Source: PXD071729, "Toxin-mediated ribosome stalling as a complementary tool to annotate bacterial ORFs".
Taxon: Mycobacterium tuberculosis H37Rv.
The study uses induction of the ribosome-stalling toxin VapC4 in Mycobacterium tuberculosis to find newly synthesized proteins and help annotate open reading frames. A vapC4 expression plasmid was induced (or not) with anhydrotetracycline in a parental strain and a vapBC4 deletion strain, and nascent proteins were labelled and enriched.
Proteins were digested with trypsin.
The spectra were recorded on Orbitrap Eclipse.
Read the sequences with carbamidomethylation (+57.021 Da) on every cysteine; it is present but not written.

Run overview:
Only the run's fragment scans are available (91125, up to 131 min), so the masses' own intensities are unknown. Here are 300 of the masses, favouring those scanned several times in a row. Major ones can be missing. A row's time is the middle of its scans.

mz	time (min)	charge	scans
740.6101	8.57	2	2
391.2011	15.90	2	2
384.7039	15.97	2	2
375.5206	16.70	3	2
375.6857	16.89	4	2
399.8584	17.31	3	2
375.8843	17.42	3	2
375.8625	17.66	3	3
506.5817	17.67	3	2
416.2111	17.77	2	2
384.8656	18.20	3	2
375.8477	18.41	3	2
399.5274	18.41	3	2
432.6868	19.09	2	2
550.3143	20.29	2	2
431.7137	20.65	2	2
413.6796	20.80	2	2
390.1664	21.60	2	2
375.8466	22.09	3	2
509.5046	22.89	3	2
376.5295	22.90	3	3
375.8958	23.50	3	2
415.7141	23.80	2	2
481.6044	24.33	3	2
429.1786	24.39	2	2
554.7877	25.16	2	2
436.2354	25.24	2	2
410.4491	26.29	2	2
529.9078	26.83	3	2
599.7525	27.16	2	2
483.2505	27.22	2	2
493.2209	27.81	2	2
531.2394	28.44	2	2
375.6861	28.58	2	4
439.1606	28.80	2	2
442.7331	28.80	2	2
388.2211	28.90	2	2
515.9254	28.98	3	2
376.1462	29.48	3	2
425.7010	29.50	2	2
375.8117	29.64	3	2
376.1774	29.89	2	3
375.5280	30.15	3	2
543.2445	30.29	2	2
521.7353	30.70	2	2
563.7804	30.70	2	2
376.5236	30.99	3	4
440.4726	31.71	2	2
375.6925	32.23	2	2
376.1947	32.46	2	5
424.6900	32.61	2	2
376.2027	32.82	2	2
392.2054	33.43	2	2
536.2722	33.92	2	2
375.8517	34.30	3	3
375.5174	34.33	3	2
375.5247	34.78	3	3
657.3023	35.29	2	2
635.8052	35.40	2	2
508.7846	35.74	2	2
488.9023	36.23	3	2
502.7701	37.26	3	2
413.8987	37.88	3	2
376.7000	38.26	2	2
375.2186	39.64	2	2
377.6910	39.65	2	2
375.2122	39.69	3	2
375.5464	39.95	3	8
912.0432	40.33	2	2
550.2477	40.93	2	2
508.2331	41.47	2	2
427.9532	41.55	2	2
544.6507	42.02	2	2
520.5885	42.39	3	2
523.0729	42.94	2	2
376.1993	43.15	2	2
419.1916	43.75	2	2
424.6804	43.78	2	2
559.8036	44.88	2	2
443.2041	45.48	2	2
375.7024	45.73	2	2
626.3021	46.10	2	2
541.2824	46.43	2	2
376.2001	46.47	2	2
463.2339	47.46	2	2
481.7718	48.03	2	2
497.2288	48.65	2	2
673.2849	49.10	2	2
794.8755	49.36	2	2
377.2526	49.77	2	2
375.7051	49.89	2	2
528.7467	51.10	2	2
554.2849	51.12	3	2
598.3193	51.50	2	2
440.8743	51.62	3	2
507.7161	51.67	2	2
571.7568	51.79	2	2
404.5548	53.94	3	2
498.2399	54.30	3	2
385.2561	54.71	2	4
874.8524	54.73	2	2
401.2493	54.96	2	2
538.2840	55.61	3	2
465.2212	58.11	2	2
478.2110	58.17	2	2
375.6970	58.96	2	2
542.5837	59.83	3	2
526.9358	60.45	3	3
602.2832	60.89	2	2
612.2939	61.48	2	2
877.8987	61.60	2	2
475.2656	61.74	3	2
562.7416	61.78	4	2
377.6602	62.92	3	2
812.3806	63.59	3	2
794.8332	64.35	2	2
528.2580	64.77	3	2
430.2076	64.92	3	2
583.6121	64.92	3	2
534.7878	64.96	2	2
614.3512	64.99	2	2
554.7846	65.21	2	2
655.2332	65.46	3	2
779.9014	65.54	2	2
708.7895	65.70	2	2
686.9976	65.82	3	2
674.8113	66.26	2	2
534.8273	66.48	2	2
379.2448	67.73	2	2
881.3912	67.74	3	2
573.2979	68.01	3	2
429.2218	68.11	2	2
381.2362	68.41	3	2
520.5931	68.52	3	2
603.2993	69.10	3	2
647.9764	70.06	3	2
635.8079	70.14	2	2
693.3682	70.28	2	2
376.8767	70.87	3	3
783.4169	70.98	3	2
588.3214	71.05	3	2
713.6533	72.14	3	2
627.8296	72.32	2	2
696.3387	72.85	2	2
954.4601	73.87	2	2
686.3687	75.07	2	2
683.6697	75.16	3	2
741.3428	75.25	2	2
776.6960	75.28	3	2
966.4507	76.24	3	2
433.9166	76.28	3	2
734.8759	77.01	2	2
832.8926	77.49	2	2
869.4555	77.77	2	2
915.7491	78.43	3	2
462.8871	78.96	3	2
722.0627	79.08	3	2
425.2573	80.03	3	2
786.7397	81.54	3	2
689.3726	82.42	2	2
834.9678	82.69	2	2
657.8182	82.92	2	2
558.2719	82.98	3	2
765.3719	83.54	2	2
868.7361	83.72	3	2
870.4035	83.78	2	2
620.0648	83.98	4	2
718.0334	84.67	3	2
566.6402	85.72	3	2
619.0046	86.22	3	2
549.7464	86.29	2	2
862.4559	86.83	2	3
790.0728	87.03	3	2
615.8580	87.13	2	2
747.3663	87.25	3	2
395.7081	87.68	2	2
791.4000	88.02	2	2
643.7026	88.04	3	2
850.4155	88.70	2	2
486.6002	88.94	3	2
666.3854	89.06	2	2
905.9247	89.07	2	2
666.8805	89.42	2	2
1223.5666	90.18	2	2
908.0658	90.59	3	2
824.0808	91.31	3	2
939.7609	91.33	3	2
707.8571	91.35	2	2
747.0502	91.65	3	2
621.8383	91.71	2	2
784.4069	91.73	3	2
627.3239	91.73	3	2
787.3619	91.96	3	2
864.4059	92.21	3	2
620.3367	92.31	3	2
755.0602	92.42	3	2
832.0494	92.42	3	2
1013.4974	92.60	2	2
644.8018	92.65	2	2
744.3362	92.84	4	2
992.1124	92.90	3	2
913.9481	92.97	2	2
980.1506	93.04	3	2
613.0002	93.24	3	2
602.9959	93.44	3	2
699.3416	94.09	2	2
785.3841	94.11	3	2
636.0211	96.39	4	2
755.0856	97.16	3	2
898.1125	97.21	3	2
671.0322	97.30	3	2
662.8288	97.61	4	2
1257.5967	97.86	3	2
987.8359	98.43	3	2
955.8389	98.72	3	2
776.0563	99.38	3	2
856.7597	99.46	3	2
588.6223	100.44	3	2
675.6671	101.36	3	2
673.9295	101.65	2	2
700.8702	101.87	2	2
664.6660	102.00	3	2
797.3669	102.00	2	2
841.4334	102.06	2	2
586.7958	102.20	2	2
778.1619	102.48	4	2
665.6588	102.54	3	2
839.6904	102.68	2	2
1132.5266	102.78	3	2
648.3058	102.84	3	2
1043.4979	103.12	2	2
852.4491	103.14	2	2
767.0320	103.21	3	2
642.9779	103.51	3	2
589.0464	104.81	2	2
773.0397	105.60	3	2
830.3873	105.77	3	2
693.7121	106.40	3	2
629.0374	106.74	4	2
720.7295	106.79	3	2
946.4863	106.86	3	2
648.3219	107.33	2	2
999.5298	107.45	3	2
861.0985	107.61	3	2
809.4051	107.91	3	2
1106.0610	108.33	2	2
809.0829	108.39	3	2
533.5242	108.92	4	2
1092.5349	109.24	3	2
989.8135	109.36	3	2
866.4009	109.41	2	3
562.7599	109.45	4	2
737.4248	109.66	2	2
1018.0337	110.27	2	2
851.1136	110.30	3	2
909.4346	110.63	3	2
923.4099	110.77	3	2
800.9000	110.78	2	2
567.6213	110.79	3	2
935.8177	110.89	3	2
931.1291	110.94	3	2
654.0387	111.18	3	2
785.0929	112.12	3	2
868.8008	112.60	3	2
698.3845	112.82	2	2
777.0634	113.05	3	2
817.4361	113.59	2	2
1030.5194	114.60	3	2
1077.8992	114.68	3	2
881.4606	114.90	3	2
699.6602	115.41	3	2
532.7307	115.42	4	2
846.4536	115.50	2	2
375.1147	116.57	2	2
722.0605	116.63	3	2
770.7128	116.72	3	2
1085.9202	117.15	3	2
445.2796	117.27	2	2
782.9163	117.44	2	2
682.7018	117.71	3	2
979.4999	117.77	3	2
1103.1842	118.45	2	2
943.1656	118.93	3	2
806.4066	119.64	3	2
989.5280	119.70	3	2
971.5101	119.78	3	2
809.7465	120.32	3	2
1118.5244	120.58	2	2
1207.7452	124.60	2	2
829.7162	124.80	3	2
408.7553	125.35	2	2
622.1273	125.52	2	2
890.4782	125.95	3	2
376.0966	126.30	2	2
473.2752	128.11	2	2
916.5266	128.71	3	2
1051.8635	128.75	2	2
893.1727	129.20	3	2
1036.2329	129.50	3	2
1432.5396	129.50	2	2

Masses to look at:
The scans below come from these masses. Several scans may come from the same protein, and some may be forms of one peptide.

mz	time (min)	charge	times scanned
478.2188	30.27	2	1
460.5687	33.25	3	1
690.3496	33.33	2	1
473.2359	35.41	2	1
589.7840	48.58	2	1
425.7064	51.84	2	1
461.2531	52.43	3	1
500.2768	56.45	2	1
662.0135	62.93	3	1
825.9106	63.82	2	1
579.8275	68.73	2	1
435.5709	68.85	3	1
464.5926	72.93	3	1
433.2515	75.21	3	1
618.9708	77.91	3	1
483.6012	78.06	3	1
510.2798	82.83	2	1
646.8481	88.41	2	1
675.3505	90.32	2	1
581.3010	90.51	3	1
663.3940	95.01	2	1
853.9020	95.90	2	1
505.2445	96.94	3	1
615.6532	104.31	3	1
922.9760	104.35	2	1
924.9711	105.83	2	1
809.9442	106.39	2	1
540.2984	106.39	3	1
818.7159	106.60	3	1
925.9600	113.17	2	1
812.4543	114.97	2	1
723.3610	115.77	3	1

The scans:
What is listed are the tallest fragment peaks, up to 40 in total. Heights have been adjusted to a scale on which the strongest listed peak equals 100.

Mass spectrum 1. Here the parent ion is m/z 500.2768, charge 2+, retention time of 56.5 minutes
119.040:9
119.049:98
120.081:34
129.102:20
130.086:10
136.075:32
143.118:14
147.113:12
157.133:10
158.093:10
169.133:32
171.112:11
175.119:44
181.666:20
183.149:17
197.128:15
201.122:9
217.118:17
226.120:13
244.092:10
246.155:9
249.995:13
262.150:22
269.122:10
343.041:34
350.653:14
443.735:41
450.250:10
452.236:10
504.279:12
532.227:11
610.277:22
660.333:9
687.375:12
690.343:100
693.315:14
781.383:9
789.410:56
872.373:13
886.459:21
Hits:
1. LPVGELESR | 0.99
From: Probable conserved exported protein (Rv0817c, I6WZH9)
Fragment matches: 175.119 (y1); 262.150 (y2); 504.279 (y4); 690.343 (y6); 789.410 (y7); 886.459 (y8); 443.735 (y8^2); 158.093 (y1-NH3); 183.149 (a2)

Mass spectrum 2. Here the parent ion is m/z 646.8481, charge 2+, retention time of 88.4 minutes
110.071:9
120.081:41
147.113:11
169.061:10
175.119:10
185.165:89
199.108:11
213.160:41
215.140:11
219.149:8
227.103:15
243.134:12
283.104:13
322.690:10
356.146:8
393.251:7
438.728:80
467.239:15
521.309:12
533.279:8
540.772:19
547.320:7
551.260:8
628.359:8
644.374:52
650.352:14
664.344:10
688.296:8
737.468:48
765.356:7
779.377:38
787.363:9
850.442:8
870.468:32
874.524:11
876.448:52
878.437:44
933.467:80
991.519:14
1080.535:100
Hits:
1. LVFGPEEQFVK | 0.99
From: Uncharacterized protein Rv1260 (Rv1260, P9WM51)
Fragment matches: 147.113 (y1); 393.251 (y3); 521.309 (y4); 650.352 (y5); 876.448 (y7); 438.728 (y7^2); 933.467 (y8); 467.239 (y8^2); 1080.535 (y9); 540.772 (y9^2); 213.160 (b2); 185.165 (a2); 199.108 (int PE-CO); 227.103 (int PE); 356.146 (int PEE); 120.081 (imm F)

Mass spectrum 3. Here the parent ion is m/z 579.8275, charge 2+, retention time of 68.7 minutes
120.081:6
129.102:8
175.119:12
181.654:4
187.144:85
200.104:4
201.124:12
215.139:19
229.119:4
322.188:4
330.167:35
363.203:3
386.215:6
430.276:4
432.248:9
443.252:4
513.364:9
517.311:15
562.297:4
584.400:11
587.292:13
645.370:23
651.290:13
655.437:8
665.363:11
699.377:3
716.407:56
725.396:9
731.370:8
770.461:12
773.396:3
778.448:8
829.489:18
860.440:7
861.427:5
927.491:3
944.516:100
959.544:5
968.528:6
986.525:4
Hits:
1. TIDIAQSALAR | 0.99
From: Uncharacterized NTE family protein Rv1063c (Rv1063c, P9WIY9)
Fragment matches: 175.119 (y1); 430.276 (y4); 517.311 (y5); 645.370 (y6); 716.407 (y7); 829.489 (y8); 944.516 (y9); 215.139 (b2); 330.167 (b3); 443.252 (b4); 699.377 (y7-NH3); 927.491 (y9-NH3); 187.144 (a2); 200.104 (int AQ); 201.124 (int ID-CO); 229.119 (int ID)

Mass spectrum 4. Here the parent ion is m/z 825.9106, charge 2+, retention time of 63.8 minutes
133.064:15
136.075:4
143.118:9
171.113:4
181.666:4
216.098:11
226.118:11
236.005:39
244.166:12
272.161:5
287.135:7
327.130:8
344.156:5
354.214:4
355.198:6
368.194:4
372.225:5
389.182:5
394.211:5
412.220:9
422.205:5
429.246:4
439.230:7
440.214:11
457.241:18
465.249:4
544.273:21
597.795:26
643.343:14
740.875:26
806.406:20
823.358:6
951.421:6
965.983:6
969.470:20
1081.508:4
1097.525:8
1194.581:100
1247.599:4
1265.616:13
Hits:
1. GLTNAPQYYVGDQPK | 0.99
From: Probable conserved membrane protein (Rv3587c, O53572)
Fragment matches: 244.166 (y2); 372.225 (y3); 544.273 (y5); 643.343 (y6); 806.406 (y7); 969.470 (y8); 1097.525 (y9); 1194.581 (y10); 597.795 (y10^2); 1265.616 (y11); 171.113 (b2); 272.161 (b3); 457.241 (b5); 354.214 (y3-H2O); 355.198 (y3-NH3); 1247.599 (y11-H2O); 368.194 (b4-H2O); 439.230 (b5-H2O); 440.214 (b5-NH3); 143.118 (a2); 429.246 (a5); 216.098 (int TN); 226.118 (int PQ); 287.135 (int TNA); 389.182 (int PQY); 136.075 (imm Y)

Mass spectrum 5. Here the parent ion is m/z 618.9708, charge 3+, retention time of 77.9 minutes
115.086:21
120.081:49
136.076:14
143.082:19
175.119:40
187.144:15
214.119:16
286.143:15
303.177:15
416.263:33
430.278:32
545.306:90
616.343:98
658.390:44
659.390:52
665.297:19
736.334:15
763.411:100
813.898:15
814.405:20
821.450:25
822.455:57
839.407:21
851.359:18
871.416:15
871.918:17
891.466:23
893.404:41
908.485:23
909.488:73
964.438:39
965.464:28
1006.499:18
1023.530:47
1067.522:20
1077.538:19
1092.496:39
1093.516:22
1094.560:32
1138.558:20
Hits:
1. IDYRDTEAQFAELQR | 0.99
From: Uncharacterized protein Rv1260 (Rv1260, P9WM51)
Fragment matches: 175.119 (y1); 303.177 (y2); 416.263 (y3); 545.306 (y4); 616.343 (y5); 763.411 (y6); 891.466 (y7); 813.898 (y13^2); 871.416 (y14^2); 893.404 (b7); 964.438 (b8); 1092.496 (b9); 120.081 (imm F); 136.076 (imm Y); 814.405 (y13^2+i); 871.918 (y14^2+i)

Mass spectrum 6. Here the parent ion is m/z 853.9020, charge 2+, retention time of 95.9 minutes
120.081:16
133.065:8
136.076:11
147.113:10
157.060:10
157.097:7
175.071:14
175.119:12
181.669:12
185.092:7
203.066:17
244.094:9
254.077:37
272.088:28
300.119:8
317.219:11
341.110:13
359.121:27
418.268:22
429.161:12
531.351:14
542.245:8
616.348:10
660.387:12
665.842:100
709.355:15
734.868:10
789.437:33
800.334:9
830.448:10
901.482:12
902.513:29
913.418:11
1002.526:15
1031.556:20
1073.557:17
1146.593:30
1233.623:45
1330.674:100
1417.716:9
Hits:
1. DSSSPSDELEEITGIK | 0.99
From: Oxidative stress regulator AosR (aosR, P9WM25)
Fragment matches: 147.113 (y1); 317.219 (y3); 418.268 (y4); 531.351 (y5); 660.387 (y6); 789.437 (y7); 902.513 (y8); 1031.556 (y9); 1146.593 (y10); 1233.623 (y11); 1330.674 (y12); 665.842 (y12^2); 1417.716 (y13); 709.355 (y13^2); 203.066 (b2); 272.088 (b3-H2O); 359.121 (b4-H2O); 175.071 (a2); 157.097 (int SP-CO); 185.092 (int SP); 300.119 (int PSD); 429.161 (int PSDE); 542.245 (int PSDEL)

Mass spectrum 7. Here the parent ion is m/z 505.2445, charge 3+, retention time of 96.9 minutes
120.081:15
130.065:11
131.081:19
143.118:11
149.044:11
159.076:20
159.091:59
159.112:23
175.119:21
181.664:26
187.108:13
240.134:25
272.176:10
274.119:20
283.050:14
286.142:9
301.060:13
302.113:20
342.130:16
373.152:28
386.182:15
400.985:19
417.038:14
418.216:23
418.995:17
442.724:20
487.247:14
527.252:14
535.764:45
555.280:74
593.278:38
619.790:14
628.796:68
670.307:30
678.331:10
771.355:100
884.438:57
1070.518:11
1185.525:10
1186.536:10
Hits:
1. ASVADWLTDHGWR | 0.99
From: Putative S-adenosyl-L-methionine-dependent methyltransferase Rv0146 (Rv0146, P9WFJ3)
Fragment matches: 175.119 (y1); 418.216 (y3); 555.280 (y4); 670.307 (y5); 771.355 (y6); 386.182 (y6^2); 884.438 (y7); 442.724 (y7^2); 1070.518 (y8); 535.764 (y8^2); 593.278 (y9^2); 628.796 (y10^2); 678.331 (y11^2); 159.076 (b2); 527.252 (y8-NH3^2); 619.790 (y10-H2O^2); 240.134 (b3-H2O); 131.081 (a2); 159.112 (int SV-CO); 187.108 (int SV); 274.119 (int DW-CO); 286.142 (int VAD); 302.113 (int DW); 373.152 (int ADW); 159.091 (imm W)

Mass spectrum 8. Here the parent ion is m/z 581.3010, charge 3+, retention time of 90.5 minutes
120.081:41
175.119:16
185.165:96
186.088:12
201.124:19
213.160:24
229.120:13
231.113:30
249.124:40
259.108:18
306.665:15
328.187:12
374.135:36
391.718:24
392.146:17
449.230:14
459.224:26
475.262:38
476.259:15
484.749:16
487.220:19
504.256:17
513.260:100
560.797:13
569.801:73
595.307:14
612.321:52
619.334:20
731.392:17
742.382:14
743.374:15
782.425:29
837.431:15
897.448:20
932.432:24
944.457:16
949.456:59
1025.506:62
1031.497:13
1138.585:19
Hits:
1. EFDLVIGADGLHSNVR | 0.99
From: Uncharacterized protein Rv1260 (Rv1260, P9WM51)
Fragment matches: 175.119 (y1); 475.262 (y4); 612.321 (y5); 306.665 (y5^2); 782.425 (y7); 391.718 (y7^2); 897.448 (y8); 449.230 (y8^2); 484.749 (y9^2); 1025.506 (y10); 513.260 (y10^2); 1138.585 (y11); 569.801 (y11^2); 619.334 (y12^2); 392.146 (b3); 504.256 (y10-H2O^2); 560.797 (y11-H2O^2); 259.108 (b2-H2O); 374.135 (b3-H2O); 487.220 (b4-H2O); 249.124 (a2); 185.165 (int LV-CO); 201.124 (int DL-CO); 213.160 (int LV); 229.120 (int DL); 328.187 (int DLV); 120.081 (imm F)

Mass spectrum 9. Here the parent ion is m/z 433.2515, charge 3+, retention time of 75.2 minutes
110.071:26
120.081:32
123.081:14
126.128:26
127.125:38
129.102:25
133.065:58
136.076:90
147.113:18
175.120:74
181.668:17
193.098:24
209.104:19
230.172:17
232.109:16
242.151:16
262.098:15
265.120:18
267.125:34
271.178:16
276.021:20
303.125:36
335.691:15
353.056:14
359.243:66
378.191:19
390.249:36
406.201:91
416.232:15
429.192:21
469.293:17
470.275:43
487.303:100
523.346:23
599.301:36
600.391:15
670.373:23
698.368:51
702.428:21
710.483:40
Hits:
1. GYAHIGVIQALR | 0.99
From: Uncharacterized NTE family protein Rv1063c (Rv1063c, P9WIY9)
Fragment matches: 175.120 (y1); 359.243 (y3); 487.303 (y4); 600.391 (y5); 429.192 (b4); 599.301 (b6); 698.368 (b7); 271.178 (y2-NH3); 469.293 (y4-H2O); 470.275 (y4-NH3); 193.098 (a2); 670.373 (a7); 209.104 (int AH); 242.151 (int IQ); 110.071 (imm H); 136.076 (imm Y)

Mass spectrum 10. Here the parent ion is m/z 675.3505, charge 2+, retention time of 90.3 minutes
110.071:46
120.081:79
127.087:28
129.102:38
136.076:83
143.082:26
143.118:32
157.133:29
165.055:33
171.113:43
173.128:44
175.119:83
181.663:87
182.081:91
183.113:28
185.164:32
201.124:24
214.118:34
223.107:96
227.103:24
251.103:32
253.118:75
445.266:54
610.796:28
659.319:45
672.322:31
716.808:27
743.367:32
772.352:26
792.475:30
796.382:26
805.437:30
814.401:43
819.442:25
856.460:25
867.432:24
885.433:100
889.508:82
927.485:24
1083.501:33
Hits:
1. AAAIDAETAAIVAY | 0.99
From: Putative S-adenosyl-L-methionine-dependent methyltransferase Rv0146 (Rv0146, P9WFJ3)
Fragment matches: 182.081 (y1); 253.118 (y2); 143.082 (b2); 214.118 (b3); 743.367 (b8); 814.401 (b9); 885.433 (b10); 796.382 (b9-H2O); 867.432 (b10-H2O); 136.076 (imm Y)

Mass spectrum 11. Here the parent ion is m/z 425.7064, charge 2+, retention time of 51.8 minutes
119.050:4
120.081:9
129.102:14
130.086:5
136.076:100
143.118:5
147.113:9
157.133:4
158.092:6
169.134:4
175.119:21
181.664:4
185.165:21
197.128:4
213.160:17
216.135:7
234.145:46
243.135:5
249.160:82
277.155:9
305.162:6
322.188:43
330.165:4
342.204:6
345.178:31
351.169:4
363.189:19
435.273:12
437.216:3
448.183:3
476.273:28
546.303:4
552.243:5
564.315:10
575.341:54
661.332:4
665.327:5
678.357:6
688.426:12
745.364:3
Hits:
1. DGNELFR | 0.99
From: Uncharacterized protein Rv1260 (Rv1260, P9WM51)
Fragment matches: 175.119 (y1); 322.188 (y2); 435.273 (y3); 564.315 (y4); 678.357 (y5); 158.092 (y1-NH3); 305.162 (y2-NH3); 546.303 (y4-H2O); 661.332 (y5-NH3); 120.081 (imm F)
Probably mixed in: YIVLESK, 2+, precursor 426.25. Ions: 147.113 (y1); 234.145 (y2); 277.155 (b2); 363.189 (y3); 476.273 (y4); 575.341 (y5); 688.426 (y6)

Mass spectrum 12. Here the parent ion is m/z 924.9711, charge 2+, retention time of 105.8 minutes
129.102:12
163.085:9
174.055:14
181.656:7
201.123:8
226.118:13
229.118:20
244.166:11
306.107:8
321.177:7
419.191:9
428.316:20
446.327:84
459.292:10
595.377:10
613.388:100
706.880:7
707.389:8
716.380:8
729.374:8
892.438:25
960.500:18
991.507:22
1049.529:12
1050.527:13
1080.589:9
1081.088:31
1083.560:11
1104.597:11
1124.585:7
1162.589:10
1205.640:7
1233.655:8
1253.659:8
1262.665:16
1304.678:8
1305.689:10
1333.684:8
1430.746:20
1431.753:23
Hits:
1. LDW(kyn)PAGTIVYEIDQPK | 0.90
From: Putative S-adenosyl-L-methionine-dependent methyltransferase Rv0146 (Rv0146, P9WFJ3)
Fragment matches: 244.166 (y2); 729.374 (y6); 892.438 (y7); 991.507 (y8); 1104.597 (y9); 1205.640 (y10); 1262.665 (y11); 1333.684 (y12); 1430.746 (y13); 229.118 (b2); 419.191 (b3); 129.102 (y1-H2O); 706.880 (y13-H2O^2); 201.123 (a2); 226.118 (int PAG); 1431.753 (y13+i)

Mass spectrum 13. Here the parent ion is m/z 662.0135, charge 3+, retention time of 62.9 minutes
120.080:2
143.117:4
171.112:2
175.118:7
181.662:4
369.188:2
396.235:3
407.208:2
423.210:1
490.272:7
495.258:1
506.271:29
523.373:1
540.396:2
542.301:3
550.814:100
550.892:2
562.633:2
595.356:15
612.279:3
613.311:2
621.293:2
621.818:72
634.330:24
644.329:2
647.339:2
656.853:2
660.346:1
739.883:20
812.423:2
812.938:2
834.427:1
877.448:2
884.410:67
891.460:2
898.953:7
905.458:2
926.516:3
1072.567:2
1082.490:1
Hits:
1. AVETDRPDPLIRDPYAR | 0.90
From: Putative S-adenosyl-L-methionine-dependent methyltransferase Rv0146 (Rv0146, P9WFJ3)
Fragment matches: 175.118 (y1); 506.271 (y4); 621.293 (y5); 550.814 (y9^2); 656.853 (y11^2); 171.112 (b2); 884.410 (b8); 739.883 (b13^2); 905.458 (b16^2); 542.301 (y9-NH3^2); 834.427 (y14-NH3^2); 898.953 (y15-NH3^2); 143.117 (a2); 369.188 (int DRP); 595.356 (int PLIRD)

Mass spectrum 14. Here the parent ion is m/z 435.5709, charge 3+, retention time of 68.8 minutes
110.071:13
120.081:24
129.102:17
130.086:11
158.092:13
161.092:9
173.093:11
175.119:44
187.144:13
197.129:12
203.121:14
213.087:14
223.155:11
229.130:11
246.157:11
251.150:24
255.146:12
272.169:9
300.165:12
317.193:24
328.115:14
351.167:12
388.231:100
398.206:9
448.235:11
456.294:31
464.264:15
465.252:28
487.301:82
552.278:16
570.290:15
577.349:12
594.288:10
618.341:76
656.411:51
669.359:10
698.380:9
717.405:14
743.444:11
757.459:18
Hits:
1. TSVGATAVMVAAAR | 0.99
From: Putative S-adenosyl-L-methionine-dependent methyltransferase Rv0146 (Rv0146, P9WFJ3)
Fragment matches: 175.119 (y1); 246.157 (y2); 317.193 (y3); 388.231 (y4); 487.301 (y5); 618.341 (y6); 717.405 (y7); 158.092 (y1-NH3); 229.130 (y2-NH3); 300.165 (y3-NH3); 398.206 (b5-H2O); 570.290 (b7-H2O); 669.359 (b8-H2O); 161.092 (a2); 173.093 (int AT)

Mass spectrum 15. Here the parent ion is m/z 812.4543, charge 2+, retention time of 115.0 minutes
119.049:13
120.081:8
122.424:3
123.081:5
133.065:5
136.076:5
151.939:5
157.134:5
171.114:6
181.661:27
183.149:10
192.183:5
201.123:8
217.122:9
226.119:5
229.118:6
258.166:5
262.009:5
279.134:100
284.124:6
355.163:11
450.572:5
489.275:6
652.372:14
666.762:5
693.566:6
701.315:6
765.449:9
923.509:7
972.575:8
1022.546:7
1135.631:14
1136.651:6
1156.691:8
Hits:
1. DIVGPVAIEQLPIPY | 0.90
From: Uncharacterized NTE family protein Rv1063c (Rv1063c, P9WIY9)
Fragment matches: 279.134 (y2); 489.275 (y4); 229.118 (b2); 652.372 (b7); 765.449 (b8); 1022.546 (b10); 1135.631 (b11); 201.123 (a2); 171.114 (int VA); 136.076 (imm Y)

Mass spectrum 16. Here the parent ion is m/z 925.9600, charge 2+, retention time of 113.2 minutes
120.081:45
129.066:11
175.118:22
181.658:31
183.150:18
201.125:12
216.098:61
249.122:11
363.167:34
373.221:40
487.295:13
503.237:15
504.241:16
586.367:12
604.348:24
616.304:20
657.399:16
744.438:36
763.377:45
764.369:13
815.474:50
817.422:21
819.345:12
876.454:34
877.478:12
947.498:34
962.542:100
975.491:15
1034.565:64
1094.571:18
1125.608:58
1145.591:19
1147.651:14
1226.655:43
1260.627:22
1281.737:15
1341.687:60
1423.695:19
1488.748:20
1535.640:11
Hits:
1. TNFFDTYFASAVAAGIR | 0.99
From: Putative S-adenosyl-L-methionine-dependent methyltransferase Rv0146 (Rv0146, P9WFJ3)
Fragment matches: 175.118 (y1); 487.295 (y5); 586.367 (y6); 657.399 (y7); 744.438 (y8); 815.474 (y9); 962.542 (y10); 1125.608 (y11); 1226.655 (y12); 1341.687 (y13); 1488.748 (y14); 216.098 (b2); 363.167 (b3); 129.066 (int AG); 120.081 (imm F)
Probably mixed in: FEDIQAHYDVSDDFFALFQDPTR, 3+, precursor 926.09. Ions: 373.221 (y3); 616.304 (y5); 763.377 (y6); 876.454 (y7); 947.498 (y8); 1094.571 (y9)

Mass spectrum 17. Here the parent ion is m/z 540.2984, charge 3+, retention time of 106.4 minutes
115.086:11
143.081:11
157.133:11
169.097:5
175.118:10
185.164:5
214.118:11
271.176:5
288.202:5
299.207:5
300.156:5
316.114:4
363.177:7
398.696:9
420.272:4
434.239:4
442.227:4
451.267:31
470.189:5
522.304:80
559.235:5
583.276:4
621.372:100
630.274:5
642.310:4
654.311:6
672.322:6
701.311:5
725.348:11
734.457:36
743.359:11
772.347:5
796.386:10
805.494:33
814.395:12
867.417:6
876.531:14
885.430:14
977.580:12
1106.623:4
Against scan 10, this peptide measures about 269.19 Da heavier. Shared peaks include that scan's b2, b3, b8, b9 and b10. Shifted by that mass: that scan's y1 to 451.267 (y3 here), y2 to 522.304 (y4 here).
Hits:
1. AAAIDAETAAIVAYLR | 0.99
From: Putative S-adenosyl-L-methionine-dependent methyltransferase Rv0146 (Rv0146, P9WFJ3)
Fragment matches: 175.118 (y1); 288.202 (y2); 451.267 (y3); 522.304 (y4); 621.372 (y5); 734.457 (y6); 805.494 (y7); 876.531 (y8); 977.580 (y9); 1106.623 (y10); 143.081 (b2); 214.118 (b3); 442.227 (b5); 642.310 (b7); 743.359 (b8); 814.395 (b9); 885.430 (b10); 271.176 (y2-NH3); 434.239 (y3-NH3); 725.348 (b8-H2O); 796.386 (b9-H2O); 867.417 (b10-H2O); 115.086 (a2); 300.156 (int AID); 316.114 (int DAE)

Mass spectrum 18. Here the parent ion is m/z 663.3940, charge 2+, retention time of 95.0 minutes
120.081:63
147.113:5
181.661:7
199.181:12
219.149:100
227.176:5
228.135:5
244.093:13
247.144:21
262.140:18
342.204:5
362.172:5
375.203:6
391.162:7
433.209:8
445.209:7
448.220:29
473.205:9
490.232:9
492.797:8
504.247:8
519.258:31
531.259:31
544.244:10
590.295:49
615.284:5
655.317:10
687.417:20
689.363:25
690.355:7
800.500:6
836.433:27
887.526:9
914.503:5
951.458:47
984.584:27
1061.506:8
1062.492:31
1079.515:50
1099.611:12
Hits:
1. LLDPSISAAGILR | 0.90
From: Uncharacterized NTE family protein Rv1063c (Rv1063c, P9WIY9)
Fragment matches: 687.417 (y7); 800.500 (y8); 887.526 (y9); 984.584 (y10); 492.797 (y10^2); 1099.611 (y11); 227.176 (b2); 342.204 (b3); 199.181 (a2)
Probably mixed in: FVQDFVAAWDK, 2+, precursor 663.33. Ions: 147.113 (y1); 247.144 (b2); 262.140 (y2); 375.203 (b3); 448.220 (y3); 490.232 (b4); 519.258 (y4); 590.295 (y5); 689.363 (y6); 836.433 (y7); 951.458 (y8); 1079.515 (y9)

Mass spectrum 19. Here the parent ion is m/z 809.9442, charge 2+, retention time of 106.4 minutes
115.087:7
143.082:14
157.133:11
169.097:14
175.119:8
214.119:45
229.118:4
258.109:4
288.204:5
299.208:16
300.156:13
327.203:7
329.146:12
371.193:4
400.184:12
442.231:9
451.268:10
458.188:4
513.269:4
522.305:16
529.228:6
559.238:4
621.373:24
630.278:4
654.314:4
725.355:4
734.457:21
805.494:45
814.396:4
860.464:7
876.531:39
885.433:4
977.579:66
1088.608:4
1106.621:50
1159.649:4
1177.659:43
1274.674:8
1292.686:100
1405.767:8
Same neutral mass as scan 17, at another charge and at about the same time. The peaks in common include that scan's y3, y4, y5, y6, y7, y8, y9 and y10.
Hits:
1. AAAIDAETAAIVAYLR | 0.99
From: Putative S-adenosyl-L-methionine-dependent methyltransferase Rv0146 (Rv0146, P9WFJ3)
Fragment matches: 175.119 (y1); 288.204 (y2); 451.268 (y3); 522.305 (y4); 621.373 (y5); 734.457 (y6); 805.494 (y7); 876.531 (y8); 977.579 (y9); 1106.621 (y10); 1177.659 (y11); 1292.686 (y12); 1405.767 (y13); 143.082 (b2); 214.119 (b3); 327.203 (b4); 442.231 (b5); 513.269 (b6); 814.396 (b9); 885.433 (b10); 1088.608 (y10-H2O); 1159.649 (y11-H2O); 1274.674 (y12-H2O); 725.355 (b8-H2O); 115.087 (a2); 299.208 (a4); 229.118 (int ID); 300.156 (int AID); 371.193 (int AAID)

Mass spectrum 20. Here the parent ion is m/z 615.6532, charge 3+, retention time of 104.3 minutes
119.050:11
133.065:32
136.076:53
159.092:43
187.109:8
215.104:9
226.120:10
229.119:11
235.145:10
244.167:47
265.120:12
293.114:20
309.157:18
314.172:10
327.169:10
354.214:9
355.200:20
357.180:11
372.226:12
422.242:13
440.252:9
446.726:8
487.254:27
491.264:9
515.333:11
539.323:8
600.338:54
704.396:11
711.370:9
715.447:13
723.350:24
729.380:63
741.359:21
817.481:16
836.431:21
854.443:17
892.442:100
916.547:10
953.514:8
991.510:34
Compared with scan 12, the neutral mass is about 3.99 Da lighter. The peaks in common include scan 12's b2, y2, y6, y7 and y8.
Hits:
1. LDWPAGTIVYEIDQPK | 0.99
From: Putative S-adenosyl-L-methionine-dependent methyltransferase Rv0146 (Rv0146, P9WFJ3)
Fragment matches: 244.167 (y2); 372.226 (y3); 487.254 (y4); 600.338 (y5); 729.380 (y6); 892.442 (y7); 446.726 (y7^2); 991.510 (y8); 229.119 (b2); 741.359 (b7); 854.443 (b8); 953.514 (b9); 354.214 (y3-H2O); 355.200 (y3-NH3); 711.370 (y6-H2O); 723.350 (b7-H2O); 836.431 (b8-H2O); 226.120 (int QP); 265.120 (int YE-CO); 293.114 (int YE); 327.169 (int PAGT); 357.180 (int IDQ); 440.252 (int PAGTI); 539.323 (int PAGTIV); 136.076 (imm Y); 159.092 (imm W)
Probably mixed in: DVVVLLDSITR, 2+, precursor 615.36. Ions: 215.104 (b2); 314.172 (b3); 704.396 (y6); 817.481 (y7); 916.547 (y8)

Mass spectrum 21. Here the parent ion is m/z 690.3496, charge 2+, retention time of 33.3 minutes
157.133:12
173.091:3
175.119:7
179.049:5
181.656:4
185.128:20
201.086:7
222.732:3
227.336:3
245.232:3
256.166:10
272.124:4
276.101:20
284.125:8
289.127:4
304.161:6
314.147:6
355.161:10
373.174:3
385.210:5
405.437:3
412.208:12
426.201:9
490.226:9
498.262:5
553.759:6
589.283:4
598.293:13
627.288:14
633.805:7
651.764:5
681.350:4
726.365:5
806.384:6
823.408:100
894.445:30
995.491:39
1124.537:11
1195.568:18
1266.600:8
Hits:
1. IAAETAPVHGEER | 0.99
From: Putative S-adenosyl-L-methionine-dependent methyltransferase Rv0146 (Rv0146, P9WFJ3)
Fragment matches: 175.119 (y1); 304.161 (y2); 490.226 (y4); 627.288 (y5); 726.365 (y6); 823.408 (y7); 412.208 (y7^2); 894.445 (y8); 995.491 (y9); 1124.537 (y10); 1195.568 (y11); 598.293 (y11^2); 1266.600 (y12); 633.805 (y12^2); 185.128 (b2); 256.166 (b3); 385.210 (b4); 355.161 (y6-NH3^2); 806.384 (y7-NH3); 553.759 (y10-H2O^2); 589.283 (y11-H2O^2); 157.133 (a2); 681.350 (precursor-H2O^2); 173.091 (int TA); 201.086 (int AE); 272.124 (int AAE); 373.174 (int AAET)

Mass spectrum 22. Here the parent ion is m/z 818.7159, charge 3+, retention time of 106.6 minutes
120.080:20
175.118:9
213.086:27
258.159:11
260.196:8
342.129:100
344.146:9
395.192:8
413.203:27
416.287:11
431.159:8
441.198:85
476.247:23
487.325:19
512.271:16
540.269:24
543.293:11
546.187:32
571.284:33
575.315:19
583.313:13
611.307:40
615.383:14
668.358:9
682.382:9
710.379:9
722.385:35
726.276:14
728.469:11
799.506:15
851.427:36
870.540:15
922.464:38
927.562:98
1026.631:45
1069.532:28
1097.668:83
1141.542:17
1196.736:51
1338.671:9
Hits:
1. WVEGVPM(ox)ADDPTAFAEFVTAER | 0.90
From: Putative S-adenosyl-L-methionine-dependent methyltransferase Rv0146 (Rv0146, P9WFJ3)
Fragment matches: 175.118 (y1); 476.247 (y4); 575.315 (y5); 722.385 (y6); 851.427 (y7); 922.464 (y8); 1069.532 (y9); 1338.671 (y12); 571.284 (b5); 258.159 (a2); 543.293 (a5); 431.159 (int PM(ox)AD); 546.187 (int PM(ox)ADD); 120.080 (imm F)

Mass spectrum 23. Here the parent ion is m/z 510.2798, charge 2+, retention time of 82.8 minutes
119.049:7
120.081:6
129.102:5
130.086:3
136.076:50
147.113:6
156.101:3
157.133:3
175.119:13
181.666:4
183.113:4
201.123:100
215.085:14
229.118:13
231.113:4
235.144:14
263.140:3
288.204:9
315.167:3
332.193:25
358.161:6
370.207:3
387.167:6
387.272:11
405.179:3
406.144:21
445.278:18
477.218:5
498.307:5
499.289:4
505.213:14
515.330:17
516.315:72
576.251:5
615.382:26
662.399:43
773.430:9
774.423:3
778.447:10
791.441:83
Hits:
1. DIEFQVIR | 0.99
From: Probable acyl-CoA thioesterase II TesB1 (tesB1, O06135)
Fragment matches: 175.119 (y1); 288.204 (y2); 387.272 (y3); 515.330 (y4); 662.399 (y5); 791.441 (y6); 229.118 (b2); 358.161 (b3); 498.307 (y4-NH3); 773.430 (y6-H2O); 201.123 (a2); 387.167 (int EFQ-H2O); 405.179 (int EFQ); 120.081 (imm F)

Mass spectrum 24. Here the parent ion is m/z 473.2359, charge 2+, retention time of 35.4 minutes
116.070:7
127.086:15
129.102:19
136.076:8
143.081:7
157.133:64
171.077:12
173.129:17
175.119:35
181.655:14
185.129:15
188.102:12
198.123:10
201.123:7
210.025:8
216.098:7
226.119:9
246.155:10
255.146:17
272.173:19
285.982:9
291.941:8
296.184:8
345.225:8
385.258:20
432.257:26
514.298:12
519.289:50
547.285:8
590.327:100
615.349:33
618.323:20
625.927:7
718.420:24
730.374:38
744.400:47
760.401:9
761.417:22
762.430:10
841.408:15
Hits:
1. NTDTELPR | 0.99
From: Cytochrome c oxidase subunit 2 (ctaC, P9WP69)
Fragment matches: 175.119 (y1); 272.173 (y2); 385.258 (y3); 514.298 (y4); 615.349 (y5); 730.374 (y6); 216.098 (b2); 255.146 (y2-NH3); 188.102 (a2)

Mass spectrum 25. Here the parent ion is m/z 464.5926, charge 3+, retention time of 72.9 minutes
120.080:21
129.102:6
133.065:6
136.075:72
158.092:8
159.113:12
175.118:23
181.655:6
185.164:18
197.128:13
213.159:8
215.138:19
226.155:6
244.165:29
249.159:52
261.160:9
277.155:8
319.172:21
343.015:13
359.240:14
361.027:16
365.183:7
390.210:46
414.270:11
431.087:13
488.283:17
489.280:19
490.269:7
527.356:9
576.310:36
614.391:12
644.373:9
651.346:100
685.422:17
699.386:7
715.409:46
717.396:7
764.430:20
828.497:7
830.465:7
Hits:
1. LFTQVGAVSVAGSR | 0.99
From: Putative S-adenosyl-L-methionine-dependent methyltransferase Rv0146 (Rv0146, P9WFJ3)
Fragment matches: 175.118 (y1); 319.172 (y3); 390.210 (y4); 489.280 (y5); 576.310 (y6); 261.160 (b2); 490.269 (b4); 717.396 (b7); 158.092 (y1-NH3); 699.386 (b7-H2O); 120.080 (imm F)

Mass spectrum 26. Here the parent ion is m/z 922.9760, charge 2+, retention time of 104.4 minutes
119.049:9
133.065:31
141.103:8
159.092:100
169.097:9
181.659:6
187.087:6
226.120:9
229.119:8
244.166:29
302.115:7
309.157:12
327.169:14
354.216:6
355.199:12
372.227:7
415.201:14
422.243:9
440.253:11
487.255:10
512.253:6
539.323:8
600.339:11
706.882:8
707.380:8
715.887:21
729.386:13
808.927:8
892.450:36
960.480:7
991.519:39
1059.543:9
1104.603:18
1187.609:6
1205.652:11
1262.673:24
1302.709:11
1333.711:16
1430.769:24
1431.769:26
The same neutral mass as scan 20, in a different charge state and at about the same time. Shared peaks include scan 20's b2, y2, y3, y4, y5, y6, y7 and y8.
Hits:
1. LDWPAGTIVYEIDQPK | 0.99
From: Putative S-adenosyl-L-methionine-dependent methyltransferase Rv0146 (Rv0146, P9WFJ3)
Fragment matches: 244.166 (y2); 372.227 (y3); 487.255 (y4); 600.339 (y5); 729.386 (y6); 892.450 (y7); 991.519 (y8); 1104.603 (y9); 1205.652 (y10); 1262.673 (y11); 1333.711 (y12); 1430.769 (y13); 715.887 (y13^2); 808.927 (y14^2); 229.119 (b2); 415.201 (b3); 512.253 (b4); 354.216 (y3-H2O); 355.199 (y3-NH3); 706.882 (y13-H2O^2); 141.103 (int PA-CO); 169.097 (int PA); 226.120 (int QP); 302.115 (int DW); 327.169 (int PAGT); 440.253 (int PAGTI); 539.323 (int PAGTIV); 159.092 (imm W); 707.380 (y13-H2O^2+i); 1431.769 (y13+i)

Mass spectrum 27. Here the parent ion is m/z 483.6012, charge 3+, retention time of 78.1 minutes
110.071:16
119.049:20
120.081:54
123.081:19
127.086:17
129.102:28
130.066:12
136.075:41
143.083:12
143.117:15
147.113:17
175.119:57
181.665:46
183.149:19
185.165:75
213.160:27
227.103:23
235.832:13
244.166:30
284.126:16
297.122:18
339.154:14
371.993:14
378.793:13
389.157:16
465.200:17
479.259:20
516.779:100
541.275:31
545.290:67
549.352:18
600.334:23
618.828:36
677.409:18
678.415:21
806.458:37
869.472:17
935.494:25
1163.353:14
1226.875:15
Compared with scan 2, the neutral mass is about 156.10 Da heavier. The peaks in common include that scan's b2. Shifted by that mass, divided by the ion's charge: scan 2's y3 to 549.352 (y4 here), y4 to 677.409 (y5 here), y5 to 806.458 (y6 here), y7^2 to 516.779 (y8^2 here), y8^2 to 545.290 (y9^2 here).
Hits:
1. LVFGPEEQFVKR | 0.99
From: Uncharacterized protein Rv1260 (Rv1260, P9WM51)
Fragment matches: 175.119 (y1); 549.352 (y4); 677.409 (y5); 806.458 (y6); 935.494 (y7); 516.779 (y8^2); 545.290 (y9^2); 618.828 (y10^2); 213.160 (b2); 185.165 (a2); 227.103 (int PE); 284.126 (int GPE); 120.081 (imm F)

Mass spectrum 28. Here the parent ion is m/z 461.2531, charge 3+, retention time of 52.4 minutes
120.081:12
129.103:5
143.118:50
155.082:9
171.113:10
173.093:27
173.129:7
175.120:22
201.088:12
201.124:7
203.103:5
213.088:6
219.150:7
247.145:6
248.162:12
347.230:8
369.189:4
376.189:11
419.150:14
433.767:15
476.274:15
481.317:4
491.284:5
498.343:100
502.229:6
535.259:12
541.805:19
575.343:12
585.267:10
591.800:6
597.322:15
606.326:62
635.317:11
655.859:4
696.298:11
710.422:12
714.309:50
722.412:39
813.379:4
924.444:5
Hits:
1. AVETDRPDPLIR | 0.99
From: Putative S-adenosyl-L-methionine-dependent methyltransferase Rv0146 (Rv0146, P9WFJ3)
Fragment matches: 175.120 (y1); 498.343 (y4); 710.422 (y6); 433.767 (y7^2); 491.284 (y8^2); 541.805 (y9^2); 606.326 (y10^2); 655.859 (y11^2); 171.113 (b2); 481.317 (y4-NH3); 597.322 (y10-H2O^2); 376.189 (b7-H2O^2); 143.118 (a2); 213.088 (int PD); 369.189 (int DRP); 502.229 (int ETDR)

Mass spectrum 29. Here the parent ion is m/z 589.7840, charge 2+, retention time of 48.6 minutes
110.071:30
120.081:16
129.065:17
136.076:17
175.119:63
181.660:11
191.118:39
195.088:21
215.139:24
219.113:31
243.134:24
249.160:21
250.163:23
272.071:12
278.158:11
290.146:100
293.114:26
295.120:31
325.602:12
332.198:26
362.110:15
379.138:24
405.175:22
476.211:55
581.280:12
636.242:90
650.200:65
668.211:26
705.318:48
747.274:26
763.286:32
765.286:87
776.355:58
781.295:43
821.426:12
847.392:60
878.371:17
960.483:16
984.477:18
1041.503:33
Hits:
1. HGYSVTMVER | 0.99
From: Uncharacterized protein Rv1260 (Rv1260, P9WM51)
Fragment matches: 175.119 (y1); 821.426 (y7); 984.477 (y8); 1041.503 (y9); 195.088 (b2); 776.355 (b7); 581.280 (precursor-NH3^2); 110.071 (imm H); 136.076 (imm Y)

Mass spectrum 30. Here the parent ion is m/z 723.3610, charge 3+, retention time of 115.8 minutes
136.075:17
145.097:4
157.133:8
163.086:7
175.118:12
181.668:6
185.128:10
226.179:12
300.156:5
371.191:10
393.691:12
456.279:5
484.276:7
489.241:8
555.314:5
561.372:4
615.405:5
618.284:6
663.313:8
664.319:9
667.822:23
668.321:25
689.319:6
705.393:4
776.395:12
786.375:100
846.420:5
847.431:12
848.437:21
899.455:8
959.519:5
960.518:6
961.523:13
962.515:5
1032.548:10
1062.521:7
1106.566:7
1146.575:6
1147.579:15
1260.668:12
Hits:
1. TAW(kyn)LAEGLLM(ox)YLPAEAQDR | 0.80
From: Putative S-adenosyl-L-methionine-dependent methyltransferase Rv0146 (Rv0146, P9WFJ3), if the peptide is right
Fragment matches: 175.118 (y1); 489.241 (y4); 618.284 (y5); 689.319 (y6); 786.375 (y7); 393.691 (y7^2); 899.455 (y8); 1062.521 (y9); 959.519 (b9); 1106.566 (b10); 145.097 (a2); 157.133 (int LA-CO); 185.128 (int LA); 300.156 (int EGL); 371.191 (int LAEG); 136.075 (imm Y); 960.518 (b9+i)

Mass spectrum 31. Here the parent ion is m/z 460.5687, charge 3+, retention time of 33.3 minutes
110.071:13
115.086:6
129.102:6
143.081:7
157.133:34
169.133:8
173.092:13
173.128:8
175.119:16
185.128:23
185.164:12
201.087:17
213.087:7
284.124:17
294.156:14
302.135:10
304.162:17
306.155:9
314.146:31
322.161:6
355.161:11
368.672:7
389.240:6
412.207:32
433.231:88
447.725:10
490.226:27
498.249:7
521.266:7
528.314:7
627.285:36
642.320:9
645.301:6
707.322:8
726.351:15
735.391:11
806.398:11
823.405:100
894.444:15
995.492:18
The same neutral mass as scan 21, at another charge and at about the same time. Recurring here: scan 21's y2, y4, y5, y6, y7, y7^2, y8 and y9.
Hits:
1. IAAETAPVHGEER | 0.99
From: Putative S-adenosyl-L-methionine-dependent methyltransferase Rv0146 (Rv0146, P9WFJ3)
Fragment matches: 175.119 (y1); 304.162 (y2); 490.226 (y4); 627.285 (y5); 314.146 (y5^2); 726.351 (y6); 823.405 (y7); 412.207 (y7^2); 894.444 (y8); 447.725 (y8^2); 995.492 (y9); 498.249 (y9^2); 185.128 (b2); 157.133 (a2); 115.086 (int AA-CO); 143.081 (int AA); 173.092 (int TA); 201.087 (int AE); 284.124 (int AET-H2O); 294.156 (int VHG); 302.135 (int AET); 110.071 (imm H)

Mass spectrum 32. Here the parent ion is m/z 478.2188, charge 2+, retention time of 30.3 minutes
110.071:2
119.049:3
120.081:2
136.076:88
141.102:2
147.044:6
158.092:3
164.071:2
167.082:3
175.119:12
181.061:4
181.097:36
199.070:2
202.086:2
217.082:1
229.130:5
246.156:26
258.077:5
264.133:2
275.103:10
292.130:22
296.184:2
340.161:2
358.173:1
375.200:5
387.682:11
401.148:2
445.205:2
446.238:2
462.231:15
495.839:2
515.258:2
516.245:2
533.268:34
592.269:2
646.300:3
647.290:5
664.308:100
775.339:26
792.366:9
Hits: not identified

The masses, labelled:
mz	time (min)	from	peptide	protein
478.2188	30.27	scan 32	not assigned	-
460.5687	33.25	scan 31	IAAETAPVHGEER	Rv0146
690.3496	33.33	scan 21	IAAETAPVHGEER	Rv0146
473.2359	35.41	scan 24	NTDTELPR	ctaC
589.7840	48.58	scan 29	HGYSVTMVER	Rv1260
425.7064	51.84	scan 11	DGNELFR	Rv1260
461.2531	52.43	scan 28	AVETDRPDPLIR	Rv0146
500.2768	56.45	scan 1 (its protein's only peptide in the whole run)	LPVGELESR	Probable conserved exported protein (I6WZH9) (rests on one peptide)
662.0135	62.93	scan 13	AVETDRPDPLIRDPYAR	Rv0146
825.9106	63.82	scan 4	GLTNAPQYYVGDQPK	Probable conserved membrane protein (O53572)
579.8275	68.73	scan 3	TIDIAQSALAR	Rv1063c
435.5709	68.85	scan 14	TSVGATAVMVAAAR	Rv0146
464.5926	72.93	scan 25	LFTQVGAVSVAGSR	Rv0146
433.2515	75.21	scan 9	GYAHIGVIQALR	Rv1063c
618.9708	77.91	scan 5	IDYRDTEAQFAELQR	Rv1260
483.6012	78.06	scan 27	LVFGPEEQFVKR	Rv1260
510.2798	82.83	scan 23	DIEFQVIR	tesB1
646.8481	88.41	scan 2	LVFGPEEQFVK	Rv1260
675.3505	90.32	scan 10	AAAIDAETAAIVAY	Rv0146
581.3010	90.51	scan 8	EFDLVIGADGLHSNVR	Rv1260
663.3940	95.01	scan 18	LLDPSISAAGILR	Rv1063c
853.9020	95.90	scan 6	DSSSPSDELEEITGIK	aosR
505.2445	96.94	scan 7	ASVADWLTDHGWR	Rv0146
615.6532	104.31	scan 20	LDWPAGTIVYEIDQPK	Rv0146
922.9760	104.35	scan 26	LDWPAGTIVYEIDQPK	Rv0146
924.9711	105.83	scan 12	LDW(kyn)PAGTIVYEIDQPK	Rv0146
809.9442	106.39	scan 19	AAAIDAETAAIVAYLR	Rv0146
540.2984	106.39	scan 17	AAAIDAETAAIVAYLR	Rv0146
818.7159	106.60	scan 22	WVEGVPM(ox)ADDPTAFAEFVTAER	Rv0146
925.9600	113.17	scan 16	TNFFDTYFASAVAAGIR	Rv0146
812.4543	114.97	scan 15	DIVGPVAIEQLPIPY	Rv1063c
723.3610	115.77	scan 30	TAW(kyn)LAEGLLM(ox)YLPAEAQDR (uncertain)	Rv0146, if the peptide is right

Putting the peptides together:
- Scans 2, 5, 8, 11, 27 and 29: 6 peptides of Uncharacterized protein Rv1260 (Rv1260, P9WM51). These scans cover residues 23-32, 78-84, 148-163, 165-176 and 230-244 of its 372 residues.
- Scans 3, 9, 15 and 18: 4 peptides of Uncharacterized NTE family protein Rv1063c (Rv1063c, P9WIY9). These scans cover residues 28-39, 84-96, 106-120 and 291-301 of its 360 residues.
- Scans 7, 10, 12, 13, 14, 16, 17, 19, 20, 21, 22, 25, 26, 28 and 31: 11 peptides of Putative S-adenosyl-L-methionine-dependent methyltransferase Rv0146 (Rv0146, P9WFJ3). These scans cover residues 12-42, 66-81, 88-104, 120-135, 200-226, 260-272 and 288-309 of its 310 residues. Scan 30 may belong here too.